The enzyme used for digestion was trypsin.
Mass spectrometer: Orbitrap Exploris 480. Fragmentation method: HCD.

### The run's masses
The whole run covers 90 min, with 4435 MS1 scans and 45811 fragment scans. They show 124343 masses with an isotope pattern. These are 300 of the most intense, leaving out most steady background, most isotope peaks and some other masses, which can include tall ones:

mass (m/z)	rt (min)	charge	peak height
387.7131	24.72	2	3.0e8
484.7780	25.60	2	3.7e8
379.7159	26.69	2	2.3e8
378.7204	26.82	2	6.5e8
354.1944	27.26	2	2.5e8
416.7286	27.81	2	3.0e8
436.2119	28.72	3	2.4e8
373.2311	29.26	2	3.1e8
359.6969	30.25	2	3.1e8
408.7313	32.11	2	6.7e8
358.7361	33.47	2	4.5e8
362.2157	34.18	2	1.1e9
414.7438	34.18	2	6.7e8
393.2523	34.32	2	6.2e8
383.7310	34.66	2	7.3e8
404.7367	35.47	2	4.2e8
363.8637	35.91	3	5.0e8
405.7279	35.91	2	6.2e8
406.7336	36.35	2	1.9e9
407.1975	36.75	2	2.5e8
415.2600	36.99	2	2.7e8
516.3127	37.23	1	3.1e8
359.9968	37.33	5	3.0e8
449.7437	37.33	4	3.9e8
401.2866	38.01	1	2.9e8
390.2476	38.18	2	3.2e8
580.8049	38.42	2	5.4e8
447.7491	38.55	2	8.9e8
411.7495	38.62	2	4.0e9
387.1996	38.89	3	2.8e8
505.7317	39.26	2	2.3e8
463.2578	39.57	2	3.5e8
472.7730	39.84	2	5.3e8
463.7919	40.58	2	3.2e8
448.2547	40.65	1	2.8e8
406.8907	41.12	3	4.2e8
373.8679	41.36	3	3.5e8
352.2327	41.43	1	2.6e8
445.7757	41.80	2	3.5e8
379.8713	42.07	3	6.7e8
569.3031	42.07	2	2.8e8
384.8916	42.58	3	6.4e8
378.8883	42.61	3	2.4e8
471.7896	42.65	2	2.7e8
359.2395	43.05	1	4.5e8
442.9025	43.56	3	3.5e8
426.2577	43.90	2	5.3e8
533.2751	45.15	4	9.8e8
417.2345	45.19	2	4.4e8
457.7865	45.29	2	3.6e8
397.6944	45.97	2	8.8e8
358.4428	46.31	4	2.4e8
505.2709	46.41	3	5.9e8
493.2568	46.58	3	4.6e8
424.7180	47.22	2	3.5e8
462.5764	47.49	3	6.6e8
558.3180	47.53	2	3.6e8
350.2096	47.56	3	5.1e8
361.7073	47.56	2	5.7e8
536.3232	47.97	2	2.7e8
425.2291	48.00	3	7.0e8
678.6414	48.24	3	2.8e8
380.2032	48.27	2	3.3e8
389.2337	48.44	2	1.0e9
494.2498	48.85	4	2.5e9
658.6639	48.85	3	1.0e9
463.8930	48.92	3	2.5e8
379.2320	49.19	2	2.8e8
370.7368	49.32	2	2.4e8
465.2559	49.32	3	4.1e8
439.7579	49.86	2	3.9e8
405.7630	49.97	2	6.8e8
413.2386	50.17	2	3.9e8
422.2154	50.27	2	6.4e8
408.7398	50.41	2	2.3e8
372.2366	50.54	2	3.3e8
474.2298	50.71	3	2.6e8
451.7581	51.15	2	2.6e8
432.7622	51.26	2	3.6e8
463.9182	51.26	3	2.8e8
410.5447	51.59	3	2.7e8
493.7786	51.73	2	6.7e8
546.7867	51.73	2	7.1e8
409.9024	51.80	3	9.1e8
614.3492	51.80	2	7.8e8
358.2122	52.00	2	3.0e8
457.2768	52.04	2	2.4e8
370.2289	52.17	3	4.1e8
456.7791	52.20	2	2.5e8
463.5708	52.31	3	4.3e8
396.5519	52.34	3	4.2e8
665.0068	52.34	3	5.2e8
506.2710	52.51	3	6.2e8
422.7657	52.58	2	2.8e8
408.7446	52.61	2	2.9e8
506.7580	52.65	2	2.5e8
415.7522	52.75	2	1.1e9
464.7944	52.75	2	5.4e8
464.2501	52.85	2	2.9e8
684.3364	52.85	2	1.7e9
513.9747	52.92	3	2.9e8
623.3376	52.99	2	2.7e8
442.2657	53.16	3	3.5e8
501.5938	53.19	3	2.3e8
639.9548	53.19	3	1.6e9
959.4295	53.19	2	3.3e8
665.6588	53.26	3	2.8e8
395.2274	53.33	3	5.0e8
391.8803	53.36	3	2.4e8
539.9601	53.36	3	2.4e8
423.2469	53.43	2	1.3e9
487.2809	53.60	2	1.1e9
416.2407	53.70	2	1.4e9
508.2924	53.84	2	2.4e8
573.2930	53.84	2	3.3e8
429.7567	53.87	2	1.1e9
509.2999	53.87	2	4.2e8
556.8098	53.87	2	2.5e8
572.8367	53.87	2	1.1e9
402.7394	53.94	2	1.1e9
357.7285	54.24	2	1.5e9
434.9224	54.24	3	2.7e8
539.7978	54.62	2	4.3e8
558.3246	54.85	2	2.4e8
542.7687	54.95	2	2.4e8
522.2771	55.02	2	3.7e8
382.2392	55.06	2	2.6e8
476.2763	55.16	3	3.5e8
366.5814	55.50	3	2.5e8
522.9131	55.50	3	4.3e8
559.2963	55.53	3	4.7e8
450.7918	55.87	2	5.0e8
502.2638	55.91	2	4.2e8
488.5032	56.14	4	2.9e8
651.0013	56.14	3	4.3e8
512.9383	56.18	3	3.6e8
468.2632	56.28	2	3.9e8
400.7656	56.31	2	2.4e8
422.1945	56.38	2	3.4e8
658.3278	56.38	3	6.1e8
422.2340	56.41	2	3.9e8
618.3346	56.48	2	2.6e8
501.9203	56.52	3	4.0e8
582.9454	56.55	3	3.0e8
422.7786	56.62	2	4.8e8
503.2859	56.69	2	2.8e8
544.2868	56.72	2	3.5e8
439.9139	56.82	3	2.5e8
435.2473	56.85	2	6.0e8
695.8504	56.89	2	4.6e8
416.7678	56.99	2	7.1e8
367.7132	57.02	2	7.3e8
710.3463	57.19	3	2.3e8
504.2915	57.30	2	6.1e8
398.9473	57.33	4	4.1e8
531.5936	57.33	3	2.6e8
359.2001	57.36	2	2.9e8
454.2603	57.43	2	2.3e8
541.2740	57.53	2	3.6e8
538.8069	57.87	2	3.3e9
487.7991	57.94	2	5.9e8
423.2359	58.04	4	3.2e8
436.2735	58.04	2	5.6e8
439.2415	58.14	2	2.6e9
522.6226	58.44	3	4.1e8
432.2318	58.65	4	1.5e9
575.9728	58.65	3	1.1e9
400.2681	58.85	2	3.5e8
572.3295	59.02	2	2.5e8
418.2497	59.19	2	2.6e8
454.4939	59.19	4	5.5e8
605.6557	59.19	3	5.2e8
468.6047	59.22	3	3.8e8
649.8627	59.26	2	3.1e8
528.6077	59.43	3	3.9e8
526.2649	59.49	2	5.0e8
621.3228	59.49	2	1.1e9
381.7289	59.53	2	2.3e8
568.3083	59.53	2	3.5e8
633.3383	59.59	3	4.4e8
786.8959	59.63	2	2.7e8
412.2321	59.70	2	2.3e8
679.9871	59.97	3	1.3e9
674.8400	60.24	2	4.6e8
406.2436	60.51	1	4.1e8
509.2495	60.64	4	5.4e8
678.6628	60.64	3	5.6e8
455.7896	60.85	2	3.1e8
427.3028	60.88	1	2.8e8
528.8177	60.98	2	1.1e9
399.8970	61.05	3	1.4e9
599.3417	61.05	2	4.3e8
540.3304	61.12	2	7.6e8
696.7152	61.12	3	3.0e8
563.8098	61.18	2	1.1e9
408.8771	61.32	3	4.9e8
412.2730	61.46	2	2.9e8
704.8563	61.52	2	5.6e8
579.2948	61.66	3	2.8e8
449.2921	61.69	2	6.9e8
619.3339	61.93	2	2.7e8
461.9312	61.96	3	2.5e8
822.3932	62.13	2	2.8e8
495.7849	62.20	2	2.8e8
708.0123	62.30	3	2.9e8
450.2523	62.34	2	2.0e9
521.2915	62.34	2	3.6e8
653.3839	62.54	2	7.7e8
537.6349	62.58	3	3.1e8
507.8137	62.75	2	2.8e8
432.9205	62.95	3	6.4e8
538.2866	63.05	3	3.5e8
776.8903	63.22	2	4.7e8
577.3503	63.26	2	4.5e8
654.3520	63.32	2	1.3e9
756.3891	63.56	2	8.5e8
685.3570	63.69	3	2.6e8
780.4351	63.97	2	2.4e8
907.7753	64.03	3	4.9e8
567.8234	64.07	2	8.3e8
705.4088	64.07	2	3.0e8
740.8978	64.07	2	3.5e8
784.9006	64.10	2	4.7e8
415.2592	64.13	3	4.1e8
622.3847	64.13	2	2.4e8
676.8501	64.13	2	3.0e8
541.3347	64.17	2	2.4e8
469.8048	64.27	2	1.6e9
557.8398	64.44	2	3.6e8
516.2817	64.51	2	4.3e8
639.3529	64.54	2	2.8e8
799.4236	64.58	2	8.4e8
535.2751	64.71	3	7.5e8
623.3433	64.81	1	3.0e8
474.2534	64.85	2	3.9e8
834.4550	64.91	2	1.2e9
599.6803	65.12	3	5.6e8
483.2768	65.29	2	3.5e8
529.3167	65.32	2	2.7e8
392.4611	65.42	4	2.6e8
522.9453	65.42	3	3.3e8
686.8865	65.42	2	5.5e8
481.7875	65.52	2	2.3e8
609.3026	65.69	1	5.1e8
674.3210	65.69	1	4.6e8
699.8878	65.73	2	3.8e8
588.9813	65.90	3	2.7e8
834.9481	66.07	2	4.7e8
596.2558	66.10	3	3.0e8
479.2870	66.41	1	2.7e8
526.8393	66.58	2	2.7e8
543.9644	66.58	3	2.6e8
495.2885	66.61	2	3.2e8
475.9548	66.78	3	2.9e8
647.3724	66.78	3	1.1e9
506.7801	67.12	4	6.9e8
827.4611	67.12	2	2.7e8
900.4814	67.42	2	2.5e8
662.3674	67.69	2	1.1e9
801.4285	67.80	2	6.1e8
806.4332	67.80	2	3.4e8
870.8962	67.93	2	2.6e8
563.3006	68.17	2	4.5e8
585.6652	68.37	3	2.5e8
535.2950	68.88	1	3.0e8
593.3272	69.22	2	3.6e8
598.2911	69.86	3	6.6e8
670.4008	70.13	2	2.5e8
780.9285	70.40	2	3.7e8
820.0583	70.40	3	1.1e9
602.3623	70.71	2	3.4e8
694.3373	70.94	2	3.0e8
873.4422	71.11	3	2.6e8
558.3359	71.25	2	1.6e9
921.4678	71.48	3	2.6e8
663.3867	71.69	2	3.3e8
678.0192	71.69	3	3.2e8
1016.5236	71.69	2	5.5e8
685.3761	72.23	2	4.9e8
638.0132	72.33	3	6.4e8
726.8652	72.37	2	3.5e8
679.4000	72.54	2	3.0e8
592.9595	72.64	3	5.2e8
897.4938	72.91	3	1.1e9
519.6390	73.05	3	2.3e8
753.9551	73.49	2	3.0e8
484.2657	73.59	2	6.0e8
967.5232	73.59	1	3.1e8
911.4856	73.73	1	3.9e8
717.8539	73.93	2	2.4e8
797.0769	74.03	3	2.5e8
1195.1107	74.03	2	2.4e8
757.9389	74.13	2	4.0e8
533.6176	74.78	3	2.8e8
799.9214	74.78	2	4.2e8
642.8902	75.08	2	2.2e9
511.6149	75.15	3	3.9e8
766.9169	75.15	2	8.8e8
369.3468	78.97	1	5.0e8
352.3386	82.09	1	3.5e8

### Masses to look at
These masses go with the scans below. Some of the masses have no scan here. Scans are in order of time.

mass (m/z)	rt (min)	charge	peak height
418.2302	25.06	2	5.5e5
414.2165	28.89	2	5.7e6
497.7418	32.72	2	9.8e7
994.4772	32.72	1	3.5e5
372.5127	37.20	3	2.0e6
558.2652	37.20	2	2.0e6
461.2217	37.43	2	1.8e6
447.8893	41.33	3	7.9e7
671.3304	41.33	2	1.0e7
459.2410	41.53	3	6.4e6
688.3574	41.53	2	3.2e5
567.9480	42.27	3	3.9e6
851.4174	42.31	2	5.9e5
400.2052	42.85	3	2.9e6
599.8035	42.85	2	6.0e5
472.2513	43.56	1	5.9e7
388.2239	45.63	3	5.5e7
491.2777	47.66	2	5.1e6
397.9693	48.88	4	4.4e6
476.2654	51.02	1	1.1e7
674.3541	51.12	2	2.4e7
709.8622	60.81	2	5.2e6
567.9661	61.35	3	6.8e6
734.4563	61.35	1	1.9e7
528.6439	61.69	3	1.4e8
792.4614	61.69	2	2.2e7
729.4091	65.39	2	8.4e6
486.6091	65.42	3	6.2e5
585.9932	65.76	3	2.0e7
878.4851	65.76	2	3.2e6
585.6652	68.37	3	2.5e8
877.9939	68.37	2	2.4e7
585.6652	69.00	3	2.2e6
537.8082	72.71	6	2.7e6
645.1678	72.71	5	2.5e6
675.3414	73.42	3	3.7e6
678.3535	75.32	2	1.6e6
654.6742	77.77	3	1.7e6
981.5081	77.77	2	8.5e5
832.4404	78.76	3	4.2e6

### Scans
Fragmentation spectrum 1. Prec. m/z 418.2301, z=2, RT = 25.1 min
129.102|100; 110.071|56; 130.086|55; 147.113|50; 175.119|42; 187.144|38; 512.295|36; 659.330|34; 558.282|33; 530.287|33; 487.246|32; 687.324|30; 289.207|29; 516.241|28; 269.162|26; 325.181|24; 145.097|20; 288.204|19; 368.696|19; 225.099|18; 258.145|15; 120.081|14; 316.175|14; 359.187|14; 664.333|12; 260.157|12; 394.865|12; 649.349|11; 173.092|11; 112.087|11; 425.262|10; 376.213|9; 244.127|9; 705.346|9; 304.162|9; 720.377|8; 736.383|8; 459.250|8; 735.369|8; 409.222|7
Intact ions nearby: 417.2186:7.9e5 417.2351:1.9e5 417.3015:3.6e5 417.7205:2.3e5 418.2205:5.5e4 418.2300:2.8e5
Marked peaks: nothing assigned
Best hit: no confident match

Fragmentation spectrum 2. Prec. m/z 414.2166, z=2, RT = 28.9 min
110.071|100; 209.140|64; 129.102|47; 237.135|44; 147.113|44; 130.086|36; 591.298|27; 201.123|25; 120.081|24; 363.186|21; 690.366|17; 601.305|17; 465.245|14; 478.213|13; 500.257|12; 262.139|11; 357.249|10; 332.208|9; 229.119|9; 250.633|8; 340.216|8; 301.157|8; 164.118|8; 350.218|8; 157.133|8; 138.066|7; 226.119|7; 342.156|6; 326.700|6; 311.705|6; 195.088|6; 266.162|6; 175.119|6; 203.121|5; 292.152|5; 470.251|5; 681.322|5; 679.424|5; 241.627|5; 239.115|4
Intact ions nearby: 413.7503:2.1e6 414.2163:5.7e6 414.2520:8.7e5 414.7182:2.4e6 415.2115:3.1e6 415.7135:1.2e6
Marked peaks:
- 110.07: immonium H
- 129.10: y1-H2O
- 130.09: y1-NH3
- 147.11: y1
- 201.12: internal ID-CO
- 209.14: a2
- 229.12: internal ID
- 237.14: b2
- 262.14: y2
- 332.21: b3-H2O
- 350.22: b3
- 363.19: y3
- 465.25: b4
- 478.21: y4
- 591.30: y5
- 681.32: b6
- 690.37: y6
Best hit: HVIDTDK
Assignment confidence: confident, 99%
Competing matches: none in contention
Probable co-eluting peptide: FGHKPIK/2 at m/z 413.75, with b3 342.16, y3 357.25, b4 470.25, y6 679.42

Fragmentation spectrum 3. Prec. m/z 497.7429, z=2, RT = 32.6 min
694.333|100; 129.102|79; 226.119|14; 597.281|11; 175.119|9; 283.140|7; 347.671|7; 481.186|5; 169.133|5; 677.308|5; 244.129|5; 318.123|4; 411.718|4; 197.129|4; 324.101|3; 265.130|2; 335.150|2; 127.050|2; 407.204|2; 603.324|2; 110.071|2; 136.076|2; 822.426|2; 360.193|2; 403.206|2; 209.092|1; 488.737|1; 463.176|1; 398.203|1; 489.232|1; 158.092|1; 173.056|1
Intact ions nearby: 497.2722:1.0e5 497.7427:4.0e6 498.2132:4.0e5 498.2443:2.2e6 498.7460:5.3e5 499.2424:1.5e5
Marked peaks:
- 136.08: immonium Y
- 158.09: y1-NH3
- 169.13: internal PV-CO
- 173.06: b2
- 175.12: y1
- 197.13: internal PV
- 244.13: internal DK
- 283.14: b3-H2O
- 318.12: y2-NH3
- 324.10: internal YC[Carbamidomethyl]
- 335.15: y2
- 347.67: y5++
- 360.19: internal PVY
- 398.20: b4
- 403.21: y6-NH3++
- 411.72: y6++
- 481.19: y3-NH3
- 488.74: parent-H2O++
- 489.23: parent-NH3++
- 597.28: y4
- 677.31: y5-NH3
- 694.33: y5
- 822.43: y6
Best hit: GDKPVYC[Carbamidomethyl]R
Assignment confidence: confident, 99%
Competing matches: none in contention

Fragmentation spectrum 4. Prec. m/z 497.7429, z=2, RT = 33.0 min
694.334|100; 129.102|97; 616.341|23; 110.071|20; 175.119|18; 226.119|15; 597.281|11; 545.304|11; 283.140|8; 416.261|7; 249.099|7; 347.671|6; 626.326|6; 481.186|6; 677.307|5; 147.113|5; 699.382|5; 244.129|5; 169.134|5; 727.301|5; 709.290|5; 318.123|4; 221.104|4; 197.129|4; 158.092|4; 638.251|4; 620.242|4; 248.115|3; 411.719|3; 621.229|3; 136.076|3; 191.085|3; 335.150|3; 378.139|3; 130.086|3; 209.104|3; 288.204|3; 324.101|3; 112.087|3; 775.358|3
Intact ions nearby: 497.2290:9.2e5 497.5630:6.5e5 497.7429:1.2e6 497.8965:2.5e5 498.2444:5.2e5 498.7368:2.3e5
The same precursor as scan 3 and at about the same time. Shared peaks include scan 3's y1, y2, y4, y5, y5++ and y6++.
Marked peaks:
- 112.09: immonium R-NH3
- 136.08: immonium Y
- 158.09: y1-NH3
- 175.12: y1
- 283.14: b3-H2O
- 318.12: y2-NH3
- 335.15: y2
- 347.67: y5++
- 411.72: y6++
- 481.19: y3-NH3
- 597.28: y4
- 677.31: y5-NH3
- 694.33: y5
Best hit: GDKPVYC[Carbamidomethyl]R
Assignment confidence: confident, 99%
Competing matches: none in contention

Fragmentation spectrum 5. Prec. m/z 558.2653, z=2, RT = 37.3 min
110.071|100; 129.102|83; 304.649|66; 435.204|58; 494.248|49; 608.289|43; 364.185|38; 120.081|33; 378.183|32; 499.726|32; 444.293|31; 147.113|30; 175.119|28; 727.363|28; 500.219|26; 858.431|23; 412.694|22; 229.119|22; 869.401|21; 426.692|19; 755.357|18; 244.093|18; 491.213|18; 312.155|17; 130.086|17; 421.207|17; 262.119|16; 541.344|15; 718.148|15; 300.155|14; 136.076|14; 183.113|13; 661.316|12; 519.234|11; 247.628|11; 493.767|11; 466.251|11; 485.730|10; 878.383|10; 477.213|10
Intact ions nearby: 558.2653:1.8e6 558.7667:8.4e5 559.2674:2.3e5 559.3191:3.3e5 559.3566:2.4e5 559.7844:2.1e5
Marked peaks:
- 110.07: immonium H
- 120.08: immonium F
- 229.12: y2-H2O
- 244.09: internal NE
- 247.63: b4++
- 262.12: internal NF
- 304.65: b5++
- 378.18: b6++
- 426.69: b7-NH3++
- 435.20: b7++
- 466.25: a4
- 491.21: y4-NH3
- 494.25: b4
- 499.73: b8++
- 608.29: b5
- 727.36: a6
- 755.36: b6
- 869.40: b7
Best hit: ERAHNFNEV
Assignment confidence: fairly confident, 95%
Competing matches: none in contention

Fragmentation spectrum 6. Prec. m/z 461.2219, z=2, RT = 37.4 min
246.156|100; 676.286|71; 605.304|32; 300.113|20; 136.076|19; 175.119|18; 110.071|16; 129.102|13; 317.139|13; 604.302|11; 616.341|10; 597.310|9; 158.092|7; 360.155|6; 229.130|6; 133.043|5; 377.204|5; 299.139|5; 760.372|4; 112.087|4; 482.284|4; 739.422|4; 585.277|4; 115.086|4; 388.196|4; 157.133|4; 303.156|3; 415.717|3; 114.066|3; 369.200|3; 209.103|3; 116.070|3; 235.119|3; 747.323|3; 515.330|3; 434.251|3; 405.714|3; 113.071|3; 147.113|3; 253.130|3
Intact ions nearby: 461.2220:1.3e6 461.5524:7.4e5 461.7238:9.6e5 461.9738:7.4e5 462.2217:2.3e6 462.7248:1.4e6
Marked peaks:
- 112.09: immonium R-NH3
- 133.04: a1
- 158.09: y1-NH3
- 175.12: y1
- 229.13: y2-NH3
- 246.16: y2
- 300.11: b2-NH3
- 303.16: y5++
- 317.14: b2
- 360.16: internal PFD
- 605.30: y5
- 676.29: b5
- 747.32: b6
Best hit: C[Carbamidomethyl]RPFDAR
Assignment confidence: leaning, 70%
Competing matches: none in contention

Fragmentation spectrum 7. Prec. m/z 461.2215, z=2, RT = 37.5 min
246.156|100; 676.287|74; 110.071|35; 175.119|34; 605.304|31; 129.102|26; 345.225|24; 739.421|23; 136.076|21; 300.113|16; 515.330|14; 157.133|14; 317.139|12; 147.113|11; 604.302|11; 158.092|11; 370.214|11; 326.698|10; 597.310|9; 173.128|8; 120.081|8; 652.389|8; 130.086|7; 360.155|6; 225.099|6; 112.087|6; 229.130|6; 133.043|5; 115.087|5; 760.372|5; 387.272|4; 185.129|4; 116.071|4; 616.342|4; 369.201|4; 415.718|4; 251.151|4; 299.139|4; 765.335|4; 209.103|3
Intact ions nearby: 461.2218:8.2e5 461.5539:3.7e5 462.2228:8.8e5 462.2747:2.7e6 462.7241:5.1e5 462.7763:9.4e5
Marked peaks:
- 112.09: immonium R-NH3
- 120.08: immonium F
- 133.04: a1
- 158.09: y1-NH3
- 175.12: y1
- 229.13: y2-NH3
- 246.16: y2
- 300.11: b2-NH3
- 317.14: b2
- 360.16: internal PFD
- 605.30: y5
- 676.29: b5
Best hit: C[Carbamidomethyl]RPFDAR
Assignment confidence: fairly confident, 85%
Competing matches: none in contention

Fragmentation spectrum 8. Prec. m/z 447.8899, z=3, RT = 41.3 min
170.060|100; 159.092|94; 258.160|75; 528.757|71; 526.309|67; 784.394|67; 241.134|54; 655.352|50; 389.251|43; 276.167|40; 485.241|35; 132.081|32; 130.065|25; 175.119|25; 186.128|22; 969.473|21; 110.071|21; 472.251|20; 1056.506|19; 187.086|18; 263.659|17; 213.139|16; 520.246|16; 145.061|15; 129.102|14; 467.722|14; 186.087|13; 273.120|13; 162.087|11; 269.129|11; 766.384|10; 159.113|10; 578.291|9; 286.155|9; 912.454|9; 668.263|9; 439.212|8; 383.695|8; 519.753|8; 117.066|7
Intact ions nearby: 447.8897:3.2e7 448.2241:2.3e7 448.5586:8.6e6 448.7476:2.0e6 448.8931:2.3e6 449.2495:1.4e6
Marked peaks:
- 110.07: immonium H
- 117.07: internal SG-CO
- 145.06: internal SG
- 159.09: immonium W
- 175.12: y1
- 186.09: internal GQ
- 258.16: a2
- 263.66: y4++
- 273.12: internal SGQ
- 276.17: y2
- 286.16: b2
- 383.70: y6-H2O++
- 389.25: y3
- 485.24: y8++
- 519.75: y9-H2O++
- 520.25: y9-NH3++
- 526.31: y4
- 528.76: y9++
- 578.29: y10++
- 655.35: y5
- 766.38: y6-H2O
- 784.39: y6
- 912.45: y7
- 969.47: y8
- 1056.51: y9
Best hit: WVSGQEEHITR
Assignment confidence: confident, 99%
Competing matches: none in contention

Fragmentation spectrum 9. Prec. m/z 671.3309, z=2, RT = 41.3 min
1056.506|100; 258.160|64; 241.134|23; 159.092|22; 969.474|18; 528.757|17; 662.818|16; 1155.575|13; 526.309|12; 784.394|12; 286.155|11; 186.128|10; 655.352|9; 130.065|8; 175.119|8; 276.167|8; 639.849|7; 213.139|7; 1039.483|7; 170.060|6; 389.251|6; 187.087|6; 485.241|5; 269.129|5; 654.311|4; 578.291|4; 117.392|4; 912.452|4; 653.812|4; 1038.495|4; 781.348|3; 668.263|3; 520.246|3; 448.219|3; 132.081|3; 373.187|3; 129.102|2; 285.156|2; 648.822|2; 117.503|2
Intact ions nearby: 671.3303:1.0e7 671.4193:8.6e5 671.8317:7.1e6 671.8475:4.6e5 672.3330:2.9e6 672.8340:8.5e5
Same neutral mass as scan 8, at another charge and at about the same time. Recurring here: that scan's y5, y6, y7, y8, y8++, y9, y9++ and y10++.
Marked peaks:
- 159.09: immonium W
- 175.12: y1
- 258.16: a2
- 276.17: y2
- 286.16: b2
- 373.19: b3
- 389.25: y3
- 448.22: y7-NH3++
- 485.24: y8++
- 520.25: y9-NH3++
- 526.31: y4
- 528.76: y9++
- 578.29: y10++
- 655.35: y5
- 662.82: parent-NH3++
- 784.39: y6
- 912.45: y7
- 969.47: y8
- 1038.50: y9-H2O
- 1039.48: y9-NH3
- 1056.51: y9
- 1155.58: y10
Best hit: WVSGQEEHITR
Assignment confidence: confident, 99%
Competing matches: none in contention

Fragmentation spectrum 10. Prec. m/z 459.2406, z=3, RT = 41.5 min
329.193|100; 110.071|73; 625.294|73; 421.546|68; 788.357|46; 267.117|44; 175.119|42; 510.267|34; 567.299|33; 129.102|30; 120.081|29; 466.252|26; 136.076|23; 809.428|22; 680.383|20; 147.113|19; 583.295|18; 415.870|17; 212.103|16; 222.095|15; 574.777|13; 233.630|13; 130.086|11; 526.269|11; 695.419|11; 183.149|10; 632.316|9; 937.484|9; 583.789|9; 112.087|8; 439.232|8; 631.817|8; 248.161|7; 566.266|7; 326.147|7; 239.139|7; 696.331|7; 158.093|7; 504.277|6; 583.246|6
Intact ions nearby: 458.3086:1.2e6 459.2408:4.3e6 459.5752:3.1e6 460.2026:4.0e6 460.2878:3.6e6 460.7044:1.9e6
Marked peaks:
- 110.07: immonium H
- 112.09: immonium R-NH3
- 158.09: y1-NH3
- 175.12: y1
- 183.15: a2
- 212.10: internal PN
- 233.63: y4++
- 326.15: internal PNN
- 329.19: y3
- 421.55: y11+++
- 439.23: b4
- 466.25: y4
- 526.27: y9++
- 574.78: y10-NH3++
- 583.25: internal PNNQE
- 583.30: y10++
- 631.82: y11++
- 632.32: y11++ iso1
- 680.38: y6
- 696.33: b6
- 937.48: y8
Best hit: LPNNQELTHPGR
Assignment confidence: confident, 99%
Competing matches: none in contention

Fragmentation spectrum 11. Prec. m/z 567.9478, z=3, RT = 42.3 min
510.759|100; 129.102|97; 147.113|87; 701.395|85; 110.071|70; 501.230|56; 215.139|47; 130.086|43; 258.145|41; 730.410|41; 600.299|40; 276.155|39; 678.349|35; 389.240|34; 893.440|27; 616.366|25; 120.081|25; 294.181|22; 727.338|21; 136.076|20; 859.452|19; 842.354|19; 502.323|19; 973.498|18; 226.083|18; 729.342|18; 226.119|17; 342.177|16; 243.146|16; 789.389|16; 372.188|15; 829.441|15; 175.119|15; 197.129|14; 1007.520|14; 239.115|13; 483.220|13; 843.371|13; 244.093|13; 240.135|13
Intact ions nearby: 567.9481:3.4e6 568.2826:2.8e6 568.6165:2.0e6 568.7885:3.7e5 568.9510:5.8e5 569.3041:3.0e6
Marked peaks:
- 129.10: y1-H2O
- 130.09: y1-NH3
- 147.11: y1
- 226.08: internal EN-H2O
- 226.12: b2-NH3
- 243.15: b2
- 244.09: internal EN
- 258.15: y2-H2O
- 276.16: y2
- 342.18: internal NNL
- 372.19: b3
- 389.24: y3
- 483.22: b4-H2O
- 501.23: b4
- 502.32: y4
- 600.30: b5
- 616.37: y5
- 729.34: b6
- 730.41: y6
- 859.45: y7
- 973.50: y8
Best hit: NKEEVENENNLIEK
Assignment confidence: confident, 99%
Competing matches: none in contention

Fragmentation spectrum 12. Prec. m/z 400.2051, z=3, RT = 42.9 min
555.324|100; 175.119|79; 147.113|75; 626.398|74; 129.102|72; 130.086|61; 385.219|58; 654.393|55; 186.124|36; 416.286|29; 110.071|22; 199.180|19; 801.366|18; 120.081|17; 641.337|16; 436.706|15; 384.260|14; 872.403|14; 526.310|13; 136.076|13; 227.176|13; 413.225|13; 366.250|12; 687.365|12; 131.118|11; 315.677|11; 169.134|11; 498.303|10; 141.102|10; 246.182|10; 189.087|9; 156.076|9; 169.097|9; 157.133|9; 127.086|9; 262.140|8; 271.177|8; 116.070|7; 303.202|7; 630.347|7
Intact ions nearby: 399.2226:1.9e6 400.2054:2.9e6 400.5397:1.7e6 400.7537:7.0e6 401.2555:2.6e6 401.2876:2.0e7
Marked peaks:
- 110.07: immonium H
- 175.12: y1
- 186.12: a2
- 413.23: y3
- 436.71: y7++
- 526.31: y4
- 641.34: y5
- 801.37: y6
- 872.40: y7
Best hit: NVIAC[Carbamidomethyl]DIHTR
Assignment confidence: confident, 99%
Competing matches: none in contention

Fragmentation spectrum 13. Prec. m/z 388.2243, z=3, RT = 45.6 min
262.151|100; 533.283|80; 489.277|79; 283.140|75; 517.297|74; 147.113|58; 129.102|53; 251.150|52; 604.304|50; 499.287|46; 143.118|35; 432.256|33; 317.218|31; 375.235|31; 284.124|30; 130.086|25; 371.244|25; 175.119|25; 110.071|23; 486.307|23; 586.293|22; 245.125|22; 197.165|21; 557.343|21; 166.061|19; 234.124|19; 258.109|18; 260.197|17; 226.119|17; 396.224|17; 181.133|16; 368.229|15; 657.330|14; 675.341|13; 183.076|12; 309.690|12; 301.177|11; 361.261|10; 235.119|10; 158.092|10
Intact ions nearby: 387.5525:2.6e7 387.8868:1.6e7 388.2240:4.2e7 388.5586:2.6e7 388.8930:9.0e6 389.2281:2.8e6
Marked peaks:
- 110.07: immonium H
- 129.10: y1-H2O
- 130.09: y1-NH3
- 147.11: y1
- 251.15: b2
- 258.11: internal EAG
- 260.20: y2
- 283.14: internal PQG
- 317.22: y3
- 396.22: internal PQGI
- 499.29: y5-H2O
- 517.30: y5
- 533.28: b5
Best hit: IHPQGIEAGLK
Assignment confidence: confident, 99%
Competing matches: none in contention
Probable co-eluting peptide: KFIPADGGISR/3 at m/z 387.55, with y1 175.12, y2 262.15, y3 375.24, y4 432.26, b4 486.31, y5 489.28, b5 557.34, y6 604.30, y7 675.34

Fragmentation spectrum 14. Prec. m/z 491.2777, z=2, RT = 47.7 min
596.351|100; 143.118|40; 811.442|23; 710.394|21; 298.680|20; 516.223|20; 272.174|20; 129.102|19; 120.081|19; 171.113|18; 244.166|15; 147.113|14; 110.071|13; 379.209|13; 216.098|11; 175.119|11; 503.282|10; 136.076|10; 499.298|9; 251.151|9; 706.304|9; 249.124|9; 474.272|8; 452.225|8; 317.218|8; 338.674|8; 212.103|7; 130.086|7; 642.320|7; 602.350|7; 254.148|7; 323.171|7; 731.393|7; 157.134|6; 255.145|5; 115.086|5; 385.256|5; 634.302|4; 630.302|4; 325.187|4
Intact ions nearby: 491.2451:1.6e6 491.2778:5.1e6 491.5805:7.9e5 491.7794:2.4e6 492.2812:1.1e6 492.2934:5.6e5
Marked peaks:
- 143.12: a2
- 171.11: b2
- 175.12: y1
- 212.10: internal NP
- 216.10: internal TN
- 244.17: a3
- 254.15: b3-H2O
- 255.15: y2-NH3
- 272.17: y2
- 298.68: y5++
- 325.19: internal PNI
- 385.26: y3
- 499.30: y4
- 596.35: y5
- 811.44: y7
Best hit: GLTNPNIPR
Assignment confidence: confident, 99%
Competing matches: none in contention

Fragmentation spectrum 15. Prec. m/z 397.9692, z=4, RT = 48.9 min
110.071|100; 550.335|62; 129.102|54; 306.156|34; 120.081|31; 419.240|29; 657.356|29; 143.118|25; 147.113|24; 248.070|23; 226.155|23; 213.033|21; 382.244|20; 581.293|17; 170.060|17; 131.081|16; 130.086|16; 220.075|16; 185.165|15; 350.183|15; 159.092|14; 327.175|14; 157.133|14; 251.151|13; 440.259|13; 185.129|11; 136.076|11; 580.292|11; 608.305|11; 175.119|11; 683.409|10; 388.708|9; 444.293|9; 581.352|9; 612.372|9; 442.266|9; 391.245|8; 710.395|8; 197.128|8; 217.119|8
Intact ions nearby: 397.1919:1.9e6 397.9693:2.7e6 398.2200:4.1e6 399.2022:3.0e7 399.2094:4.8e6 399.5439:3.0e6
Marked peaks:
- 110.07: immonium H
- 143.12: a2
- 175.12: y1
- 444.29: y4
- 581.35: y5
- 710.40: y6
Best hit: AVNHSASLVEHLGVR
Assignment confidence: fairly confident, 90%
Competing matches: none in contention

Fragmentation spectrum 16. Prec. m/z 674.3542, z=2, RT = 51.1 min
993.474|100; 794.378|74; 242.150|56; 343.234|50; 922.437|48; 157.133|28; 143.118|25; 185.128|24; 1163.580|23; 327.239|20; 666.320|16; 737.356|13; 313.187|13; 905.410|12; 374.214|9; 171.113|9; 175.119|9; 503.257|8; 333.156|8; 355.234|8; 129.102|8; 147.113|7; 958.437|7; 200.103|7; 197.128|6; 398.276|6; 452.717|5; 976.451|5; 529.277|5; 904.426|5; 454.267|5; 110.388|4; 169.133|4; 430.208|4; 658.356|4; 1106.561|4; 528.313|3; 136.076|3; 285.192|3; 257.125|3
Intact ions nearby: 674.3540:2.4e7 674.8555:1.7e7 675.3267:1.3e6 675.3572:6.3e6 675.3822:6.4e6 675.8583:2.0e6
Marked peaks:
- 136.08: immonium Y
- 143.12: internal LG-CO
- 157.13: a2
- 171.11: internal LG
- 175.12: y1
- 185.13: b2
- 200.10: internal AQ
- 242.15: b3
- 257.13: internal AQG
- 313.19: internal IAQ
- 327.24: a4
- 355.23: b4
- 374.21: y3
- 452.72: y8-H2O++
- 503.26: y4
- 666.32: y5
- 737.36: y6
- 794.38: y7
- 904.43: y8-H2O
- 905.41: y8-NH3
- 922.44: y8
- 976.45: y9-NH3
- 993.47: y9
- 1106.56: y10
- 1163.58: y11
Best hit: ALGIAQGAYEQAR
Assignment confidence: confident, 99%
Competing matches: none in contention

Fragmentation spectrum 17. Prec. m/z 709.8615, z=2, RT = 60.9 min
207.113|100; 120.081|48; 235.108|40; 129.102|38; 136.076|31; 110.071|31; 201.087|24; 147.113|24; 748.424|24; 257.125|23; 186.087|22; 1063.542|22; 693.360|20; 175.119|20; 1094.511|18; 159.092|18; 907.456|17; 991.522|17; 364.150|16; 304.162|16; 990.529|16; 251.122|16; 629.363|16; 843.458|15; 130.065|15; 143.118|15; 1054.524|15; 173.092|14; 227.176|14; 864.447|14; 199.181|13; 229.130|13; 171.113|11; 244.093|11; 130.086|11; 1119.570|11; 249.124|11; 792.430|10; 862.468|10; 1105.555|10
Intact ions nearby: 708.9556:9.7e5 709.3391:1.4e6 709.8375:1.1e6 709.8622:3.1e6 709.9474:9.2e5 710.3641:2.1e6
Marked peaks:
- 129.10: y1-H2O
- 130.09: y1-NH3
- 136.08: immonium Y
- 147.11: y1
- 173.09: a2
- 201.09: b2
- 748.42: y6
- 862.47: y7
- 1105.56: y9
Best hit: AELNENPYDILK
Assignment confidence: confident, 99%
Competing matches: none in contention

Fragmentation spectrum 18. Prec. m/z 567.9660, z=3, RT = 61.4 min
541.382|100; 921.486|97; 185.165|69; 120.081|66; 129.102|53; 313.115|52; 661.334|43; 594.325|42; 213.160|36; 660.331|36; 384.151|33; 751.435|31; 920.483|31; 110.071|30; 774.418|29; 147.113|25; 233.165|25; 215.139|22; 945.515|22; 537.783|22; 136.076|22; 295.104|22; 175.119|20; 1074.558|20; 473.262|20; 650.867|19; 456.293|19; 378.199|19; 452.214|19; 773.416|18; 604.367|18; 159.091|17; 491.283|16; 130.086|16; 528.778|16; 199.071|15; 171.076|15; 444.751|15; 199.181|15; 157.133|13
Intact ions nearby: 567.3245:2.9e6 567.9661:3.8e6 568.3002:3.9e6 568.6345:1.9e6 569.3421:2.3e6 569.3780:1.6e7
Marked peaks:
- 110.07: immonium H
- 120.08: immonium F
- 129.10: y1-H2O
- 130.09: y1-NH3
- 147.11: y1
- 199.07: b2-H2O
- 313.12: b3-H2O
- 378.20: y4
- 384.15: b4-H2O
- 444.75: y8++
- 473.26: y9++
- 491.28: y5
- 528.78: y10-H2O++
- 537.78: y10++
- 594.33: y11++
- 604.37: y6
- 650.87: y12++
- 751.44: y7
- 945.52: y9
- 1074.56: y10
Best hit: ESNALLEGHFLLSSGK
Assignment confidence: confident, 99%
Competing matches: none in contention

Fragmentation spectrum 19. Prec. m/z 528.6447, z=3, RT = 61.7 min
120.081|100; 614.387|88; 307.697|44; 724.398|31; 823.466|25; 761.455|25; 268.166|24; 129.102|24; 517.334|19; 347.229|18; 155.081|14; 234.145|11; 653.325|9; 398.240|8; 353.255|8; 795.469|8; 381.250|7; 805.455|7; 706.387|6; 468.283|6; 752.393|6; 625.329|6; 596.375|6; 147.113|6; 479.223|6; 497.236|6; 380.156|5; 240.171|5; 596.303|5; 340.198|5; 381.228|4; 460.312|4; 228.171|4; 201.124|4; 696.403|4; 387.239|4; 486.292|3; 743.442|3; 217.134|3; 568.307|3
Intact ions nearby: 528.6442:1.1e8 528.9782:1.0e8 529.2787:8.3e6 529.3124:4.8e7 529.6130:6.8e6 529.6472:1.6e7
Marked peaks:
- 120.08: immonium F
- 129.10: y1-H2O
- 147.11: y1
- 155.08: internal GP
- 201.12: internal LS
- 228.17: b2
- 234.15: y2
- 268.17: internal PGI
- 307.70: y6++
- 347.23: y3
- 381.23: y7++
- 381.25: internal PGIL
- 460.31: y4
- 468.28: internal PGILS
- 517.33: y5
- 596.38: y6-H2O
- 614.39: y6
- 696.40: a8
- 706.39: b8-H2O
- 724.40: b8
- 743.44: y7-H2O
- 761.46: y7
- 795.47: a9
- 805.46: b9-H2O
- 823.47: b9
Best hit: VKVEGPGGVFPGILSK
Assignment confidence: confident, 99%
Competing matches: none in contention

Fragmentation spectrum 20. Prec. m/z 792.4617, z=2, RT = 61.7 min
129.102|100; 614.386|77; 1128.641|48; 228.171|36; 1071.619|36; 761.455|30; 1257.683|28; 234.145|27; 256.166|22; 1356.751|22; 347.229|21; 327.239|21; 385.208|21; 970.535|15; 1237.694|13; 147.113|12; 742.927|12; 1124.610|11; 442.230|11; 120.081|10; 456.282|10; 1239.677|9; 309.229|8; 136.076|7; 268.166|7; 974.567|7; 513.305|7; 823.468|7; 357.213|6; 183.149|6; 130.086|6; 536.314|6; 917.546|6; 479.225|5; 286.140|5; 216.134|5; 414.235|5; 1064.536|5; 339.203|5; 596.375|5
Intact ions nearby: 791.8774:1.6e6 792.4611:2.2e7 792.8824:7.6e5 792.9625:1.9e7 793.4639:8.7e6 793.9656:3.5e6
The same neutral mass as scan 19, in a different charge state and at about the same time. Shared peaks include scan 19's b2, b9, y1, y2, y3, y6 and y7.
Marked peaks:
- 120.08: immonium F
- 129.10: y1-H2O
- 130.09: y1-NH3
- 147.11: y1
- 216.13: y2-H2O
- 228.17: b2
- 234.15: y2
- 268.17: internal PGI
- 286.14: internal VEG
- 309.23: b3-H2O
- 327.24: b3
- 339.20: internal KVE-H2O
- 347.23: y3
- 357.21: internal KVE
- 414.24: internal KVEG
- 456.28: b4
- 513.31: b5
- 536.31: y11++
- 596.38: y6-H2O
- 614.39: y6
- 742.93: y15++
- 761.46: y7
- 823.47: b9
- 917.55: y9
- 970.54: b10
- 974.57: y10
- 1071.62: y11
- 1124.61: b12
- 1128.64: y12
- 1237.69: b13
- 1239.68: y13-H2O
- 1257.68: y13
- 1356.75: y14
Best hit: VKVEGPGGVFPGILSK
Assignment confidence: confident, 99%
Competing matches: none in contention

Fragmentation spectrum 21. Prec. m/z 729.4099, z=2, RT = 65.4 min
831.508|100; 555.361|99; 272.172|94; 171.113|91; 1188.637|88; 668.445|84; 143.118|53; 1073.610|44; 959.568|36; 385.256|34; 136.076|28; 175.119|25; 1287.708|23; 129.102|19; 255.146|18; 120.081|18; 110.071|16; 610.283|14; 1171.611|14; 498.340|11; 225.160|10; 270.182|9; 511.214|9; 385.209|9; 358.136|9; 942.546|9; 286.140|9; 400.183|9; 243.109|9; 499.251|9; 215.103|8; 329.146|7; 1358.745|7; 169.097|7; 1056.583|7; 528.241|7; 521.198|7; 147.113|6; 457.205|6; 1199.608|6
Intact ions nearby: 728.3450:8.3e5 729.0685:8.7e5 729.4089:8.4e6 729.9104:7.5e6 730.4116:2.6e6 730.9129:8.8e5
Marked peaks:
- 136.08: immonium Y
- 143.12: a2
- 171.11: b2
- 175.12: y1
- 215.10: internal VD
- 243.11: internal NQ
- 255.15: y2-NH3
- 270.18: b3
- 272.17: y2
- 286.14: internal AVD
- 329.15: internal VDN
- 358.14: internal DNQ
- 385.21: b4
- 385.26: y3
- 400.18: internal AVDN
- 457.21: internal VDNQ
- 498.34: y4
- 499.25: b5
- 521.20: internal DNQY
- 555.36: y5
- 610.28: b6-NH3
- 668.45: y6
- 831.51: y7
- 942.55: y8-NH3
- 959.57: y8
- 1056.58: y9-NH3
- 1073.61: y9
- 1171.61: y10-NH3
- 1188.64: y10
- 1287.71: y11
- 1358.75: y12
Best hit: VAVDNQYLGLIPR
Assignment confidence: confident, 99%
Competing matches: none in contention

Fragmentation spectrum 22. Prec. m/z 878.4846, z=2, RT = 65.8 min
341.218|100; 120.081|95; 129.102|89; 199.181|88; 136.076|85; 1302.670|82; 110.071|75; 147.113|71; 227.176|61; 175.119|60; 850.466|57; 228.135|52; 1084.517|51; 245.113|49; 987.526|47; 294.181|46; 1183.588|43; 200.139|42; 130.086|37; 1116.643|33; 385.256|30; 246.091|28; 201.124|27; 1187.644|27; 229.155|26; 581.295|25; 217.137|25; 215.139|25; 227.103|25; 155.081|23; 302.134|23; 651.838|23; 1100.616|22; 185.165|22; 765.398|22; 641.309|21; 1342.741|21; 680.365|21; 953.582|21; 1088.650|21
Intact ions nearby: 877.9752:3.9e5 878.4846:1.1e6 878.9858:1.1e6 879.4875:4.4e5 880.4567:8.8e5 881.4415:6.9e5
Marked peaks:
- 110.07: immonium H
- 120.08: immonium F
- 129.10: y1-H2O
- 130.09: y1-NH3
- 147.11: y1
- 199.18: a2
- 200.14: internal IN-CO
- 201.12: internal SI
- 227.18: b2
- 228.14: internal IN
- 294.18: y2
- 341.22: b3
- 581.30: y5
- 651.84: y12++
- 680.37: y6
- 765.40: y14++
- 850.47: y8
- 987.53: y9
- 1100.62: y10
- 1187.64: y11
- 1302.67: y12
Best hit: IINLN[Deamidated]SIHGLVASEFK
Assignment confidence: confident, 99%
Competing matches: none in contention

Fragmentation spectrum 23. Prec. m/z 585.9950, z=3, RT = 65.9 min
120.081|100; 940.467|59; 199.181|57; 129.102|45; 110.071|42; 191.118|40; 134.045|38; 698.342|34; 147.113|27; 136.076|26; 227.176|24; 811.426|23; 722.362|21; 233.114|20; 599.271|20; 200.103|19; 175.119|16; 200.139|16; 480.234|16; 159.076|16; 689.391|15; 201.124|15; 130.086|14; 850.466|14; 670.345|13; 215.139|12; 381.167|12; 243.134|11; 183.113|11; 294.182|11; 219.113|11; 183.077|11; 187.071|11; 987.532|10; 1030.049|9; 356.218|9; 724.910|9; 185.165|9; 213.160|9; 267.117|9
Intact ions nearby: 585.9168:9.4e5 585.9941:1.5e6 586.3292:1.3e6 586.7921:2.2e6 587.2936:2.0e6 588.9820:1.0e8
Marked peaks:
- 110.07: immonium H
- 120.08: immonium F
- 129.10: y1-H2O
- 130.09: y1-NH3
- 147.11: y1
- 199.18: a2
- 227.18: b2
- 294.18: y2
- 850.47: y8
- 987.53: y9
Best hit: IINLN[Deamidated]SIHGLVASEFK
Assignment confidence: doubtful, 35%
Competing matches: IIN[Deamidated]LNSIHGLVASEFK, doubtful, 30%

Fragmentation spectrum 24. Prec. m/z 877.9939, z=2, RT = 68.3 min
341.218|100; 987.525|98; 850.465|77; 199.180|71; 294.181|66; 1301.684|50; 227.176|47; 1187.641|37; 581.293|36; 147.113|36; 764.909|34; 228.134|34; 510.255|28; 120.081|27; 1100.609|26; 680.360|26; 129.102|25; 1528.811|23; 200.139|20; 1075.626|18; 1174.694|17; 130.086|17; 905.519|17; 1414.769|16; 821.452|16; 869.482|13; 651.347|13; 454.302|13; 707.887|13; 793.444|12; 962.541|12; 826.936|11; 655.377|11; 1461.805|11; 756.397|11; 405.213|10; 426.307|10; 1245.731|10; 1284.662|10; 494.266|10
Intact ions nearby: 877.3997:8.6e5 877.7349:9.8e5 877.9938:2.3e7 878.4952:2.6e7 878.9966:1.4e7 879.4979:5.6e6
Against scan 22, this peptide measures about 0.98 Da lighter. Shared peaks include scan 22's y1, y2, y5, y6, y8, y9, y10 and y11. Moved by the same mass, divided by the ion's charge: scan 22's y12 to 1301.68, y12++ to 651.35, y14++ to 764.91.
Marked peaks:
- 120.08: immonium F
- 129.10: y1-H2O
- 130.09: y1-NH3
- 147.11: y1
- 199.18: a2
- 200.14: internal IN-CO
- 227.18: b2
- 228.13: internal IN
- 294.18: y2
- 341.22: b3
- 405.21: y3-H2O
- 426.31: a4
- 454.30: b4
- 494.27: y9++
- 510.26: y4
- 581.29: y5
- 651.35: y12++
- 655.38: b6
- 680.36: y6
- 707.89: y13++
- 756.40: y14-NH3++
- 764.91: y14++
- 793.44: y7
- 821.45: y15++
- 850.47: y8
- 869.48: parent-NH3++
- 905.52: b8
- 962.54: b9
- 987.53: y9
- 1075.63: b10
- 1100.61: y10
- 1174.69: b11
- 1187.64: y11
- 1245.73: b12
- 1284.66: y12-NH3
- 1301.68: y12
- 1414.77: y13
- 1461.81: b14
- 1528.81: y14
Best hit: IINLNSIHGLVASEFK
Assignment confidence: confident, 99%
Competing matches: none in contention

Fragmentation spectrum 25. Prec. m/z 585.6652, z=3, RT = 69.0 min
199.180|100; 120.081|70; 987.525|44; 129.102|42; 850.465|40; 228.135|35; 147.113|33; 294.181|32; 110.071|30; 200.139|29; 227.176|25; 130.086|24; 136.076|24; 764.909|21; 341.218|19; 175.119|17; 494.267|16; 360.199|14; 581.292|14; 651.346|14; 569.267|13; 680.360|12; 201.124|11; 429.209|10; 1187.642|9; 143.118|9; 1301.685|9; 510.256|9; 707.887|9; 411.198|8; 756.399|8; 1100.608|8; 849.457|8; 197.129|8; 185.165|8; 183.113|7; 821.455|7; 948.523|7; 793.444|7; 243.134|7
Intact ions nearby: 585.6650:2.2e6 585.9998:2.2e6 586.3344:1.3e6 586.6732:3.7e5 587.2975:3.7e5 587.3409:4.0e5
The same neutral mass as scan 24, at another charge. Shared peaks include scan 24's y9++, y10, y11, y12, y12++, y13++, y14++ and y15++.
Marked peaks:
- 110.07: immonium H
- 120.08: immonium F
- 129.10: y1-H2O
- 130.09: y1-NH3
- 147.11: y1
- 183.11: internal SI-H2O
- 199.18: a2
- 200.14: internal IN-CO
- 201.12: internal SI
- 227.18: b2
- 228.14: internal IN
- 294.18: y2
- 341.22: b3
- 429.21: internal NLNS
- 494.27: y9++
- 510.26: y4
- 581.29: y5
- 651.35: y12++
- 680.36: y6
- 707.89: y13++
- 756.40: y14-NH3++
- 764.91: y14++
- 793.44: y7
- 821.46: y15++
- 850.47: y8
- 987.53: y9
- 1100.61: y10
- 1187.64: y11
- 1301.69: y12
Best hit: IINLNSIHGLVASEFK
Assignment confidence: confident, 99%
Competing matches: none in contention

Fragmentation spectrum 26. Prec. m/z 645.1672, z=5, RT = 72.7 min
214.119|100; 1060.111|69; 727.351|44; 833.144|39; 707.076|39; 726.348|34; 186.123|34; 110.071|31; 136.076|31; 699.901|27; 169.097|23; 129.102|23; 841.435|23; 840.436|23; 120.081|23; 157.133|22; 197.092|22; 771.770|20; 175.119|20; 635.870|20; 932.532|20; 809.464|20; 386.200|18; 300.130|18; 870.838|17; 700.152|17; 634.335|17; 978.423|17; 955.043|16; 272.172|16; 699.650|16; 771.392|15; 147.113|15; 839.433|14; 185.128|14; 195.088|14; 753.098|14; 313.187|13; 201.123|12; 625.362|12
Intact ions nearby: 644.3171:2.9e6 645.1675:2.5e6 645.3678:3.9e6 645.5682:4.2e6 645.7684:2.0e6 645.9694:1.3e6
Marked peaks:
- 110.07: immonium H
- 157.13: internal AI-CO
- 175.12: y1
- 185.13: internal AI
- 186.12: a2
- 195.09: internal GH
- 197.09: b2-NH3
- 201.12: internal SL
- 214.12: b2
- 300.13: internal NGGA
- 313.19: b3
- 386.20: y6++
- 634.34: y5
- 707.08: y20+++
- 771.39: y6
- 771.77: y22+++
- 809.46: y23+++
- 833.14: y24+++
- 870.84: y25+++
- 932.53: y28+++
- 955.04: y18++
- 1060.11: y20++
Best hit: VNVNGGAIALGHPIGASGARILVSLLHEMAKR
Assignment confidence: fairly confident, 90%
Competing matches: none in contention

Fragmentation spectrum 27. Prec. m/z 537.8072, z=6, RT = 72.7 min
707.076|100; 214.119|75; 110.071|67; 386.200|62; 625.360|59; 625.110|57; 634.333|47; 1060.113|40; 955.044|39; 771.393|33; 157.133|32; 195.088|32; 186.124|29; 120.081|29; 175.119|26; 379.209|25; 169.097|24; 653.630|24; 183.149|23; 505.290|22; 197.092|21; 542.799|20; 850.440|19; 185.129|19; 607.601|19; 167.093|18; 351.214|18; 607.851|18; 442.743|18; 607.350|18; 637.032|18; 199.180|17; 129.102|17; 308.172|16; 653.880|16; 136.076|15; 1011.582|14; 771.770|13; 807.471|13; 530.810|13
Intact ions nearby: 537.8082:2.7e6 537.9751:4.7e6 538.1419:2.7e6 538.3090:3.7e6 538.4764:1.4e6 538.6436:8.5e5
The same neutral mass as scan 26, in a different charge state and at about the same time. Recurring here: that scan's y1, y5, y6, y6++, y18++, y20++, y20+++ and y22+++.
Marked peaks:
- 110.07: immonium H
- 157.13: internal AI-CO
- 167.09: internal GH-CO
- 175.12: y1
- 185.13: internal AI
- 186.12: a2
- 195.09: internal GH
- 197.09: b2-NH3
- 214.12: b2
- 308.17: internal LGH
- 379.21: internal ALGH
- 386.20: y6++
- 442.74: y7++
- 505.29: y4
- 542.80: y9++
- 634.33: y5
- 637.03: y18+++
- 707.08: y20+++
- 771.39: y6
- 771.77: y22+++
- 955.04: y18++
- 1011.58: y19++
- 1060.11: y20++
Best hit: VNVNGGAIALGHPIGASGARILVSLLHEMAKR
Assignment confidence: fairly confident, 90%
Competing matches: none in contention

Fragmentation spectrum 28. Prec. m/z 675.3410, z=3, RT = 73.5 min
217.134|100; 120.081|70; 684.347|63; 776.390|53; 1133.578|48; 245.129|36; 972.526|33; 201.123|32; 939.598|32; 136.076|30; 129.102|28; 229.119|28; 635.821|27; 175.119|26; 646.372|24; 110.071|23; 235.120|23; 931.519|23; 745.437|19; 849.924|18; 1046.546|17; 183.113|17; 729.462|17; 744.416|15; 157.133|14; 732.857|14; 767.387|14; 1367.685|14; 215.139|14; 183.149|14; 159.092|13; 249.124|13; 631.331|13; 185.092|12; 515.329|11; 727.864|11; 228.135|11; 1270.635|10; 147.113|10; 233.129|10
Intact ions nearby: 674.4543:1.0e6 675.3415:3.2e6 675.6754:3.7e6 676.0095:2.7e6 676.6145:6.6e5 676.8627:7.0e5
Marked peaks:
- 110.07: immonium H
- 120.08: immonium F
- 159.09: immonium W
- 175.12: y1
- 185.09: internal PS
- 201.12: a2
- 217.13: internal PF-CO
- 228.14: internal NL
- 229.12: b2
- 235.12: internal PH
- 245.13: internal PF
- 515.33: y4
- 635.82: y10++
- 646.37: y5
- 684.35: y11++
- 727.86: y12++
- 745.44: y6
- 767.39: y13-H2O++
- 776.39: y13++
- 849.92: y14++
- 931.52: y7
- 1046.55: y8
- 1133.58: y9
- 1270.64: y10
- 1367.69: y11
Best hit: LDPFPSPHSDWVMNLLR
Assignment confidence: confident, 99%
Competing matches: none in contention

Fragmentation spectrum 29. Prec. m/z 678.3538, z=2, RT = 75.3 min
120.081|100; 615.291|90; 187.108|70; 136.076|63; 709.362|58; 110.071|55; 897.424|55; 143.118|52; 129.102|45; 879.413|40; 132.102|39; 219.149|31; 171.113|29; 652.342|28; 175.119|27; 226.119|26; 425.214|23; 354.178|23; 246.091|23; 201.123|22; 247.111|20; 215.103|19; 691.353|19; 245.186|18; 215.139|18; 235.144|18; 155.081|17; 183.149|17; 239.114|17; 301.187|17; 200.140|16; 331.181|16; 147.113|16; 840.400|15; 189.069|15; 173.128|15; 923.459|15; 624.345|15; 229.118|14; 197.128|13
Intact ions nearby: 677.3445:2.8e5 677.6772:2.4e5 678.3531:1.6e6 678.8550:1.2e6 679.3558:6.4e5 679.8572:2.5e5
Marked peaks:
- 132.10: y1
- 187.11: a2
- 215.10: b2
- 245.19: y2
- 923.46: b12
Best hit: DVPGAGAAGGLGMGLL
Assignment confidence: leaning, 70%
Competing matches: none in contention

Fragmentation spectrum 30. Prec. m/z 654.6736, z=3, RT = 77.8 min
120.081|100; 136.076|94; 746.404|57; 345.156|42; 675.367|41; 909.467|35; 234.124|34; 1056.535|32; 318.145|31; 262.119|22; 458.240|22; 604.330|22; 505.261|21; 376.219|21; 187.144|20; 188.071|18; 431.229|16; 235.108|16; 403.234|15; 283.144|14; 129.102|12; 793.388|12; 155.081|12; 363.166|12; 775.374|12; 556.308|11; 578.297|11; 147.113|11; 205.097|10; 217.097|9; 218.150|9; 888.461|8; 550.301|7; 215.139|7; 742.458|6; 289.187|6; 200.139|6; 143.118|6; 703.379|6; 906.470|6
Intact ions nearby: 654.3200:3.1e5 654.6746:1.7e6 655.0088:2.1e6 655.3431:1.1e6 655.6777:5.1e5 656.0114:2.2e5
Marked peaks:
- 120.08: immonium F
- 129.10: y1-H2O
- 136.08: immonium Y
- 147.11: y1
- 155.08: internal PG
- 187.14: internal TI-CO
- 200.14: y2-H2O
- 215.14: internal TI
- 218.15: y2
- 234.12: a2
- 235.11: internal YA
- 262.12: b2
- 289.19: y3
- 318.15: internal PGY
- 345.16: b3-H2O
- 363.17: b3
- 376.22: y4
- 431.23: internal IPGY
- 458.24: b4-H2O
- 505.26: y5
- 578.30: internal PGYIF
- 604.33: y6
- 675.37: y7
- 746.40: y8
- 775.37: b7-H2O
- 793.39: b7
- 888.46: b8-H2O
- 906.47: b8
- 909.47: y9
- 1056.54: y10
Best hit: NFTIPGYIFYAAVESAAK
Assignment confidence: confident, 99%
Competing matches: none in contention

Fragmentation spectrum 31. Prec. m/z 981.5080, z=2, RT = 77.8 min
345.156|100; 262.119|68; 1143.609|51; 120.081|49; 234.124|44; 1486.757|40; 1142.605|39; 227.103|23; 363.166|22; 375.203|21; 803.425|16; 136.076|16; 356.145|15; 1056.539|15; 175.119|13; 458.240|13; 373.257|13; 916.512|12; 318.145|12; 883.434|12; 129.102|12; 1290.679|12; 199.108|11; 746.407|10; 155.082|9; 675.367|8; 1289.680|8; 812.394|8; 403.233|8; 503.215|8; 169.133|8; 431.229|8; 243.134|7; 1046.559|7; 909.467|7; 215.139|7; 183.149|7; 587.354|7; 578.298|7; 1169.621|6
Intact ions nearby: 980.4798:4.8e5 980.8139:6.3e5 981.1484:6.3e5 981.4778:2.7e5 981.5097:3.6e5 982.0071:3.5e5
The same neutral mass as scan 30, in a different charge state and at about the same time. The peaks in common include that scan's b2, b3, y7, y8, y9 and y10.
Marked peaks:
- 120.08: immonium F
- 129.10: y1-H2O
- 136.08: immonium Y
- 155.08: internal PG
- 215.14: internal TI
- 234.12: a2
- 262.12: b2
- 318.15: internal PGY
- 345.16: b3-H2O
- 363.17: b3
- 431.23: internal IPGY
- 458.24: b4-H2O
- 578.30: internal PGYIF
- 675.37: y7
- 746.41: y8
- 909.47: y9
- 1056.54: y10
- 1169.62: y11
- 1486.76: y14
Best hit: NFTIPGYIFYAAVESAAK
Assignment confidence: fairly confident, 90%
Competing matches: none in contention
Probable co-eluting peptide: NFIPEEFLSDSELEFPELSEVDVVR/3 at m/z 980.48, with y1 175.12, y3 373.26, b3 375.20, y5 587.35, y7 803.43, y8 916.51, y10 1142.61, y11 1289.68

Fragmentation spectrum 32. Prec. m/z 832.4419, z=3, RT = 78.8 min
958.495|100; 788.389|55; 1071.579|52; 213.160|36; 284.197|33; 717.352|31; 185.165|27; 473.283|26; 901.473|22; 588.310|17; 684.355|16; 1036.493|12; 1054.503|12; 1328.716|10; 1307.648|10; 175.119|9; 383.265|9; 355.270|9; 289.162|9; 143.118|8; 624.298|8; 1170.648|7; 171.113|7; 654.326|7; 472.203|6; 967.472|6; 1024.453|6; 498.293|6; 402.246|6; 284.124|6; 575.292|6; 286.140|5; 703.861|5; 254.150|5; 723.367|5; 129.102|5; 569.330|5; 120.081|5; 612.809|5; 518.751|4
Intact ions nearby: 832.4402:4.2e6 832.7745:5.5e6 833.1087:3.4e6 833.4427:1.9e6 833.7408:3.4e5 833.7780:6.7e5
Marked peaks:
- 143.12: internal AV-CO
- 171.11: internal AV
- 175.12: y1
- 185.17: a2
- 213.16: b2
- 284.12: internal ADP
- 284.20: b3
- 286.14: internal AVD
- 289.16: y2
- 355.27: a4
- 383.27: b4
- 402.25: y3
- 473.28: y4
- 498.29: b5
- 569.33: b6
- 588.31: y5
- 684.36: b7
- 717.35: y6
- 788.39: y7
- 901.47: y8
- 958.50: y9
- 967.47: b10
- 1036.49: b11-H2O
- 1054.50: b11
- 1071.58: y10
- 1170.65: y11
- 1307.65: b14-H2O
- 1328.72: y13
Best hit: VLAVDADPDASLGTVLGIAEDALNR
Assignment confidence: confident, 99%
Competing matches: none in contention

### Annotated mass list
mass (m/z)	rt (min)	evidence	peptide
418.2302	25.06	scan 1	unknown
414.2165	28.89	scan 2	HVIDTDK
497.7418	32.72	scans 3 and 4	GDKPVYC[Carbamidomethyl]R
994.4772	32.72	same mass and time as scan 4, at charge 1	GDKPVYC[Carbamidomethyl]R
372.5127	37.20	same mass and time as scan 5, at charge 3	ERAHNFNEV
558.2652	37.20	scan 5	ERAHNFNEV
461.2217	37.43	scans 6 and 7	C[Carbamidomethyl]RPFDAR
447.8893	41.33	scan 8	WVSGQEEHITR
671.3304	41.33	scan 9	WVSGQEEHITR
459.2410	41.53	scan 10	LPNNQELTHPGR
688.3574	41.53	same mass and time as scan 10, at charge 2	LPNNQELTHPGR
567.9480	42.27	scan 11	NKEEVENENNLIEK
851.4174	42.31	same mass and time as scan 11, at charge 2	NKEEVENENNLIEK
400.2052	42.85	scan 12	NVIAC[Carbamidomethyl]DIHTR
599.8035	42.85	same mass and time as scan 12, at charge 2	NVIAC[Carbamidomethyl]DIHTR
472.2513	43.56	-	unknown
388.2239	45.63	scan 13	IHPQGIEAGLK
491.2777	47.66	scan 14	GLTNPNIPR
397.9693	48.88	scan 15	AVNHSASLVEHLGVR
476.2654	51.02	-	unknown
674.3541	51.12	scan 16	ALGIAQGAYEQAR
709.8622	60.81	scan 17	AELNENPYDILK
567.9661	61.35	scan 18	ESNALLEGHFLLSSGK
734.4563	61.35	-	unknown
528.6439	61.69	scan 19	VKVEGPGGVFPGILSK
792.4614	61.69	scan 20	VKVEGPGGVFPGILSK
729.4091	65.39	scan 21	VAVDNQYLGLIPR
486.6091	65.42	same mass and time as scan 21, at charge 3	VAVDNQYLGLIPR
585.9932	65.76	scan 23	IINLN[Deamidated]SIHGLVASEFK (only a guess)
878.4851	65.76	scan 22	IINLN[Deamidated]SIHGLVASEFK
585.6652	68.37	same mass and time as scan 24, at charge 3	IINLNSIHGLVASEFK
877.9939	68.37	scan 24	IINLNSIHGLVASEFK
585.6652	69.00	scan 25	IINLNSIHGLVASEFK
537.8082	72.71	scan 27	VNVNGGAIALGHPIGASGARILVSLLHEMAKR
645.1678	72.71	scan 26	VNVNGGAIALGHPIGASGARILVSLLHEMAKR
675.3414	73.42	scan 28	LDPFPSPHSDWVMNLLR
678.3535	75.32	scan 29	DVPGAGAAGGLGMGLL (uncertain)
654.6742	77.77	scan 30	NFTIPGYIFYAAVESAAK
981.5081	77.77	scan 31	NFTIPGYIFYAAVESAAK
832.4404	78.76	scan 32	VLAVDADPDASLGTVLGIAEDALNR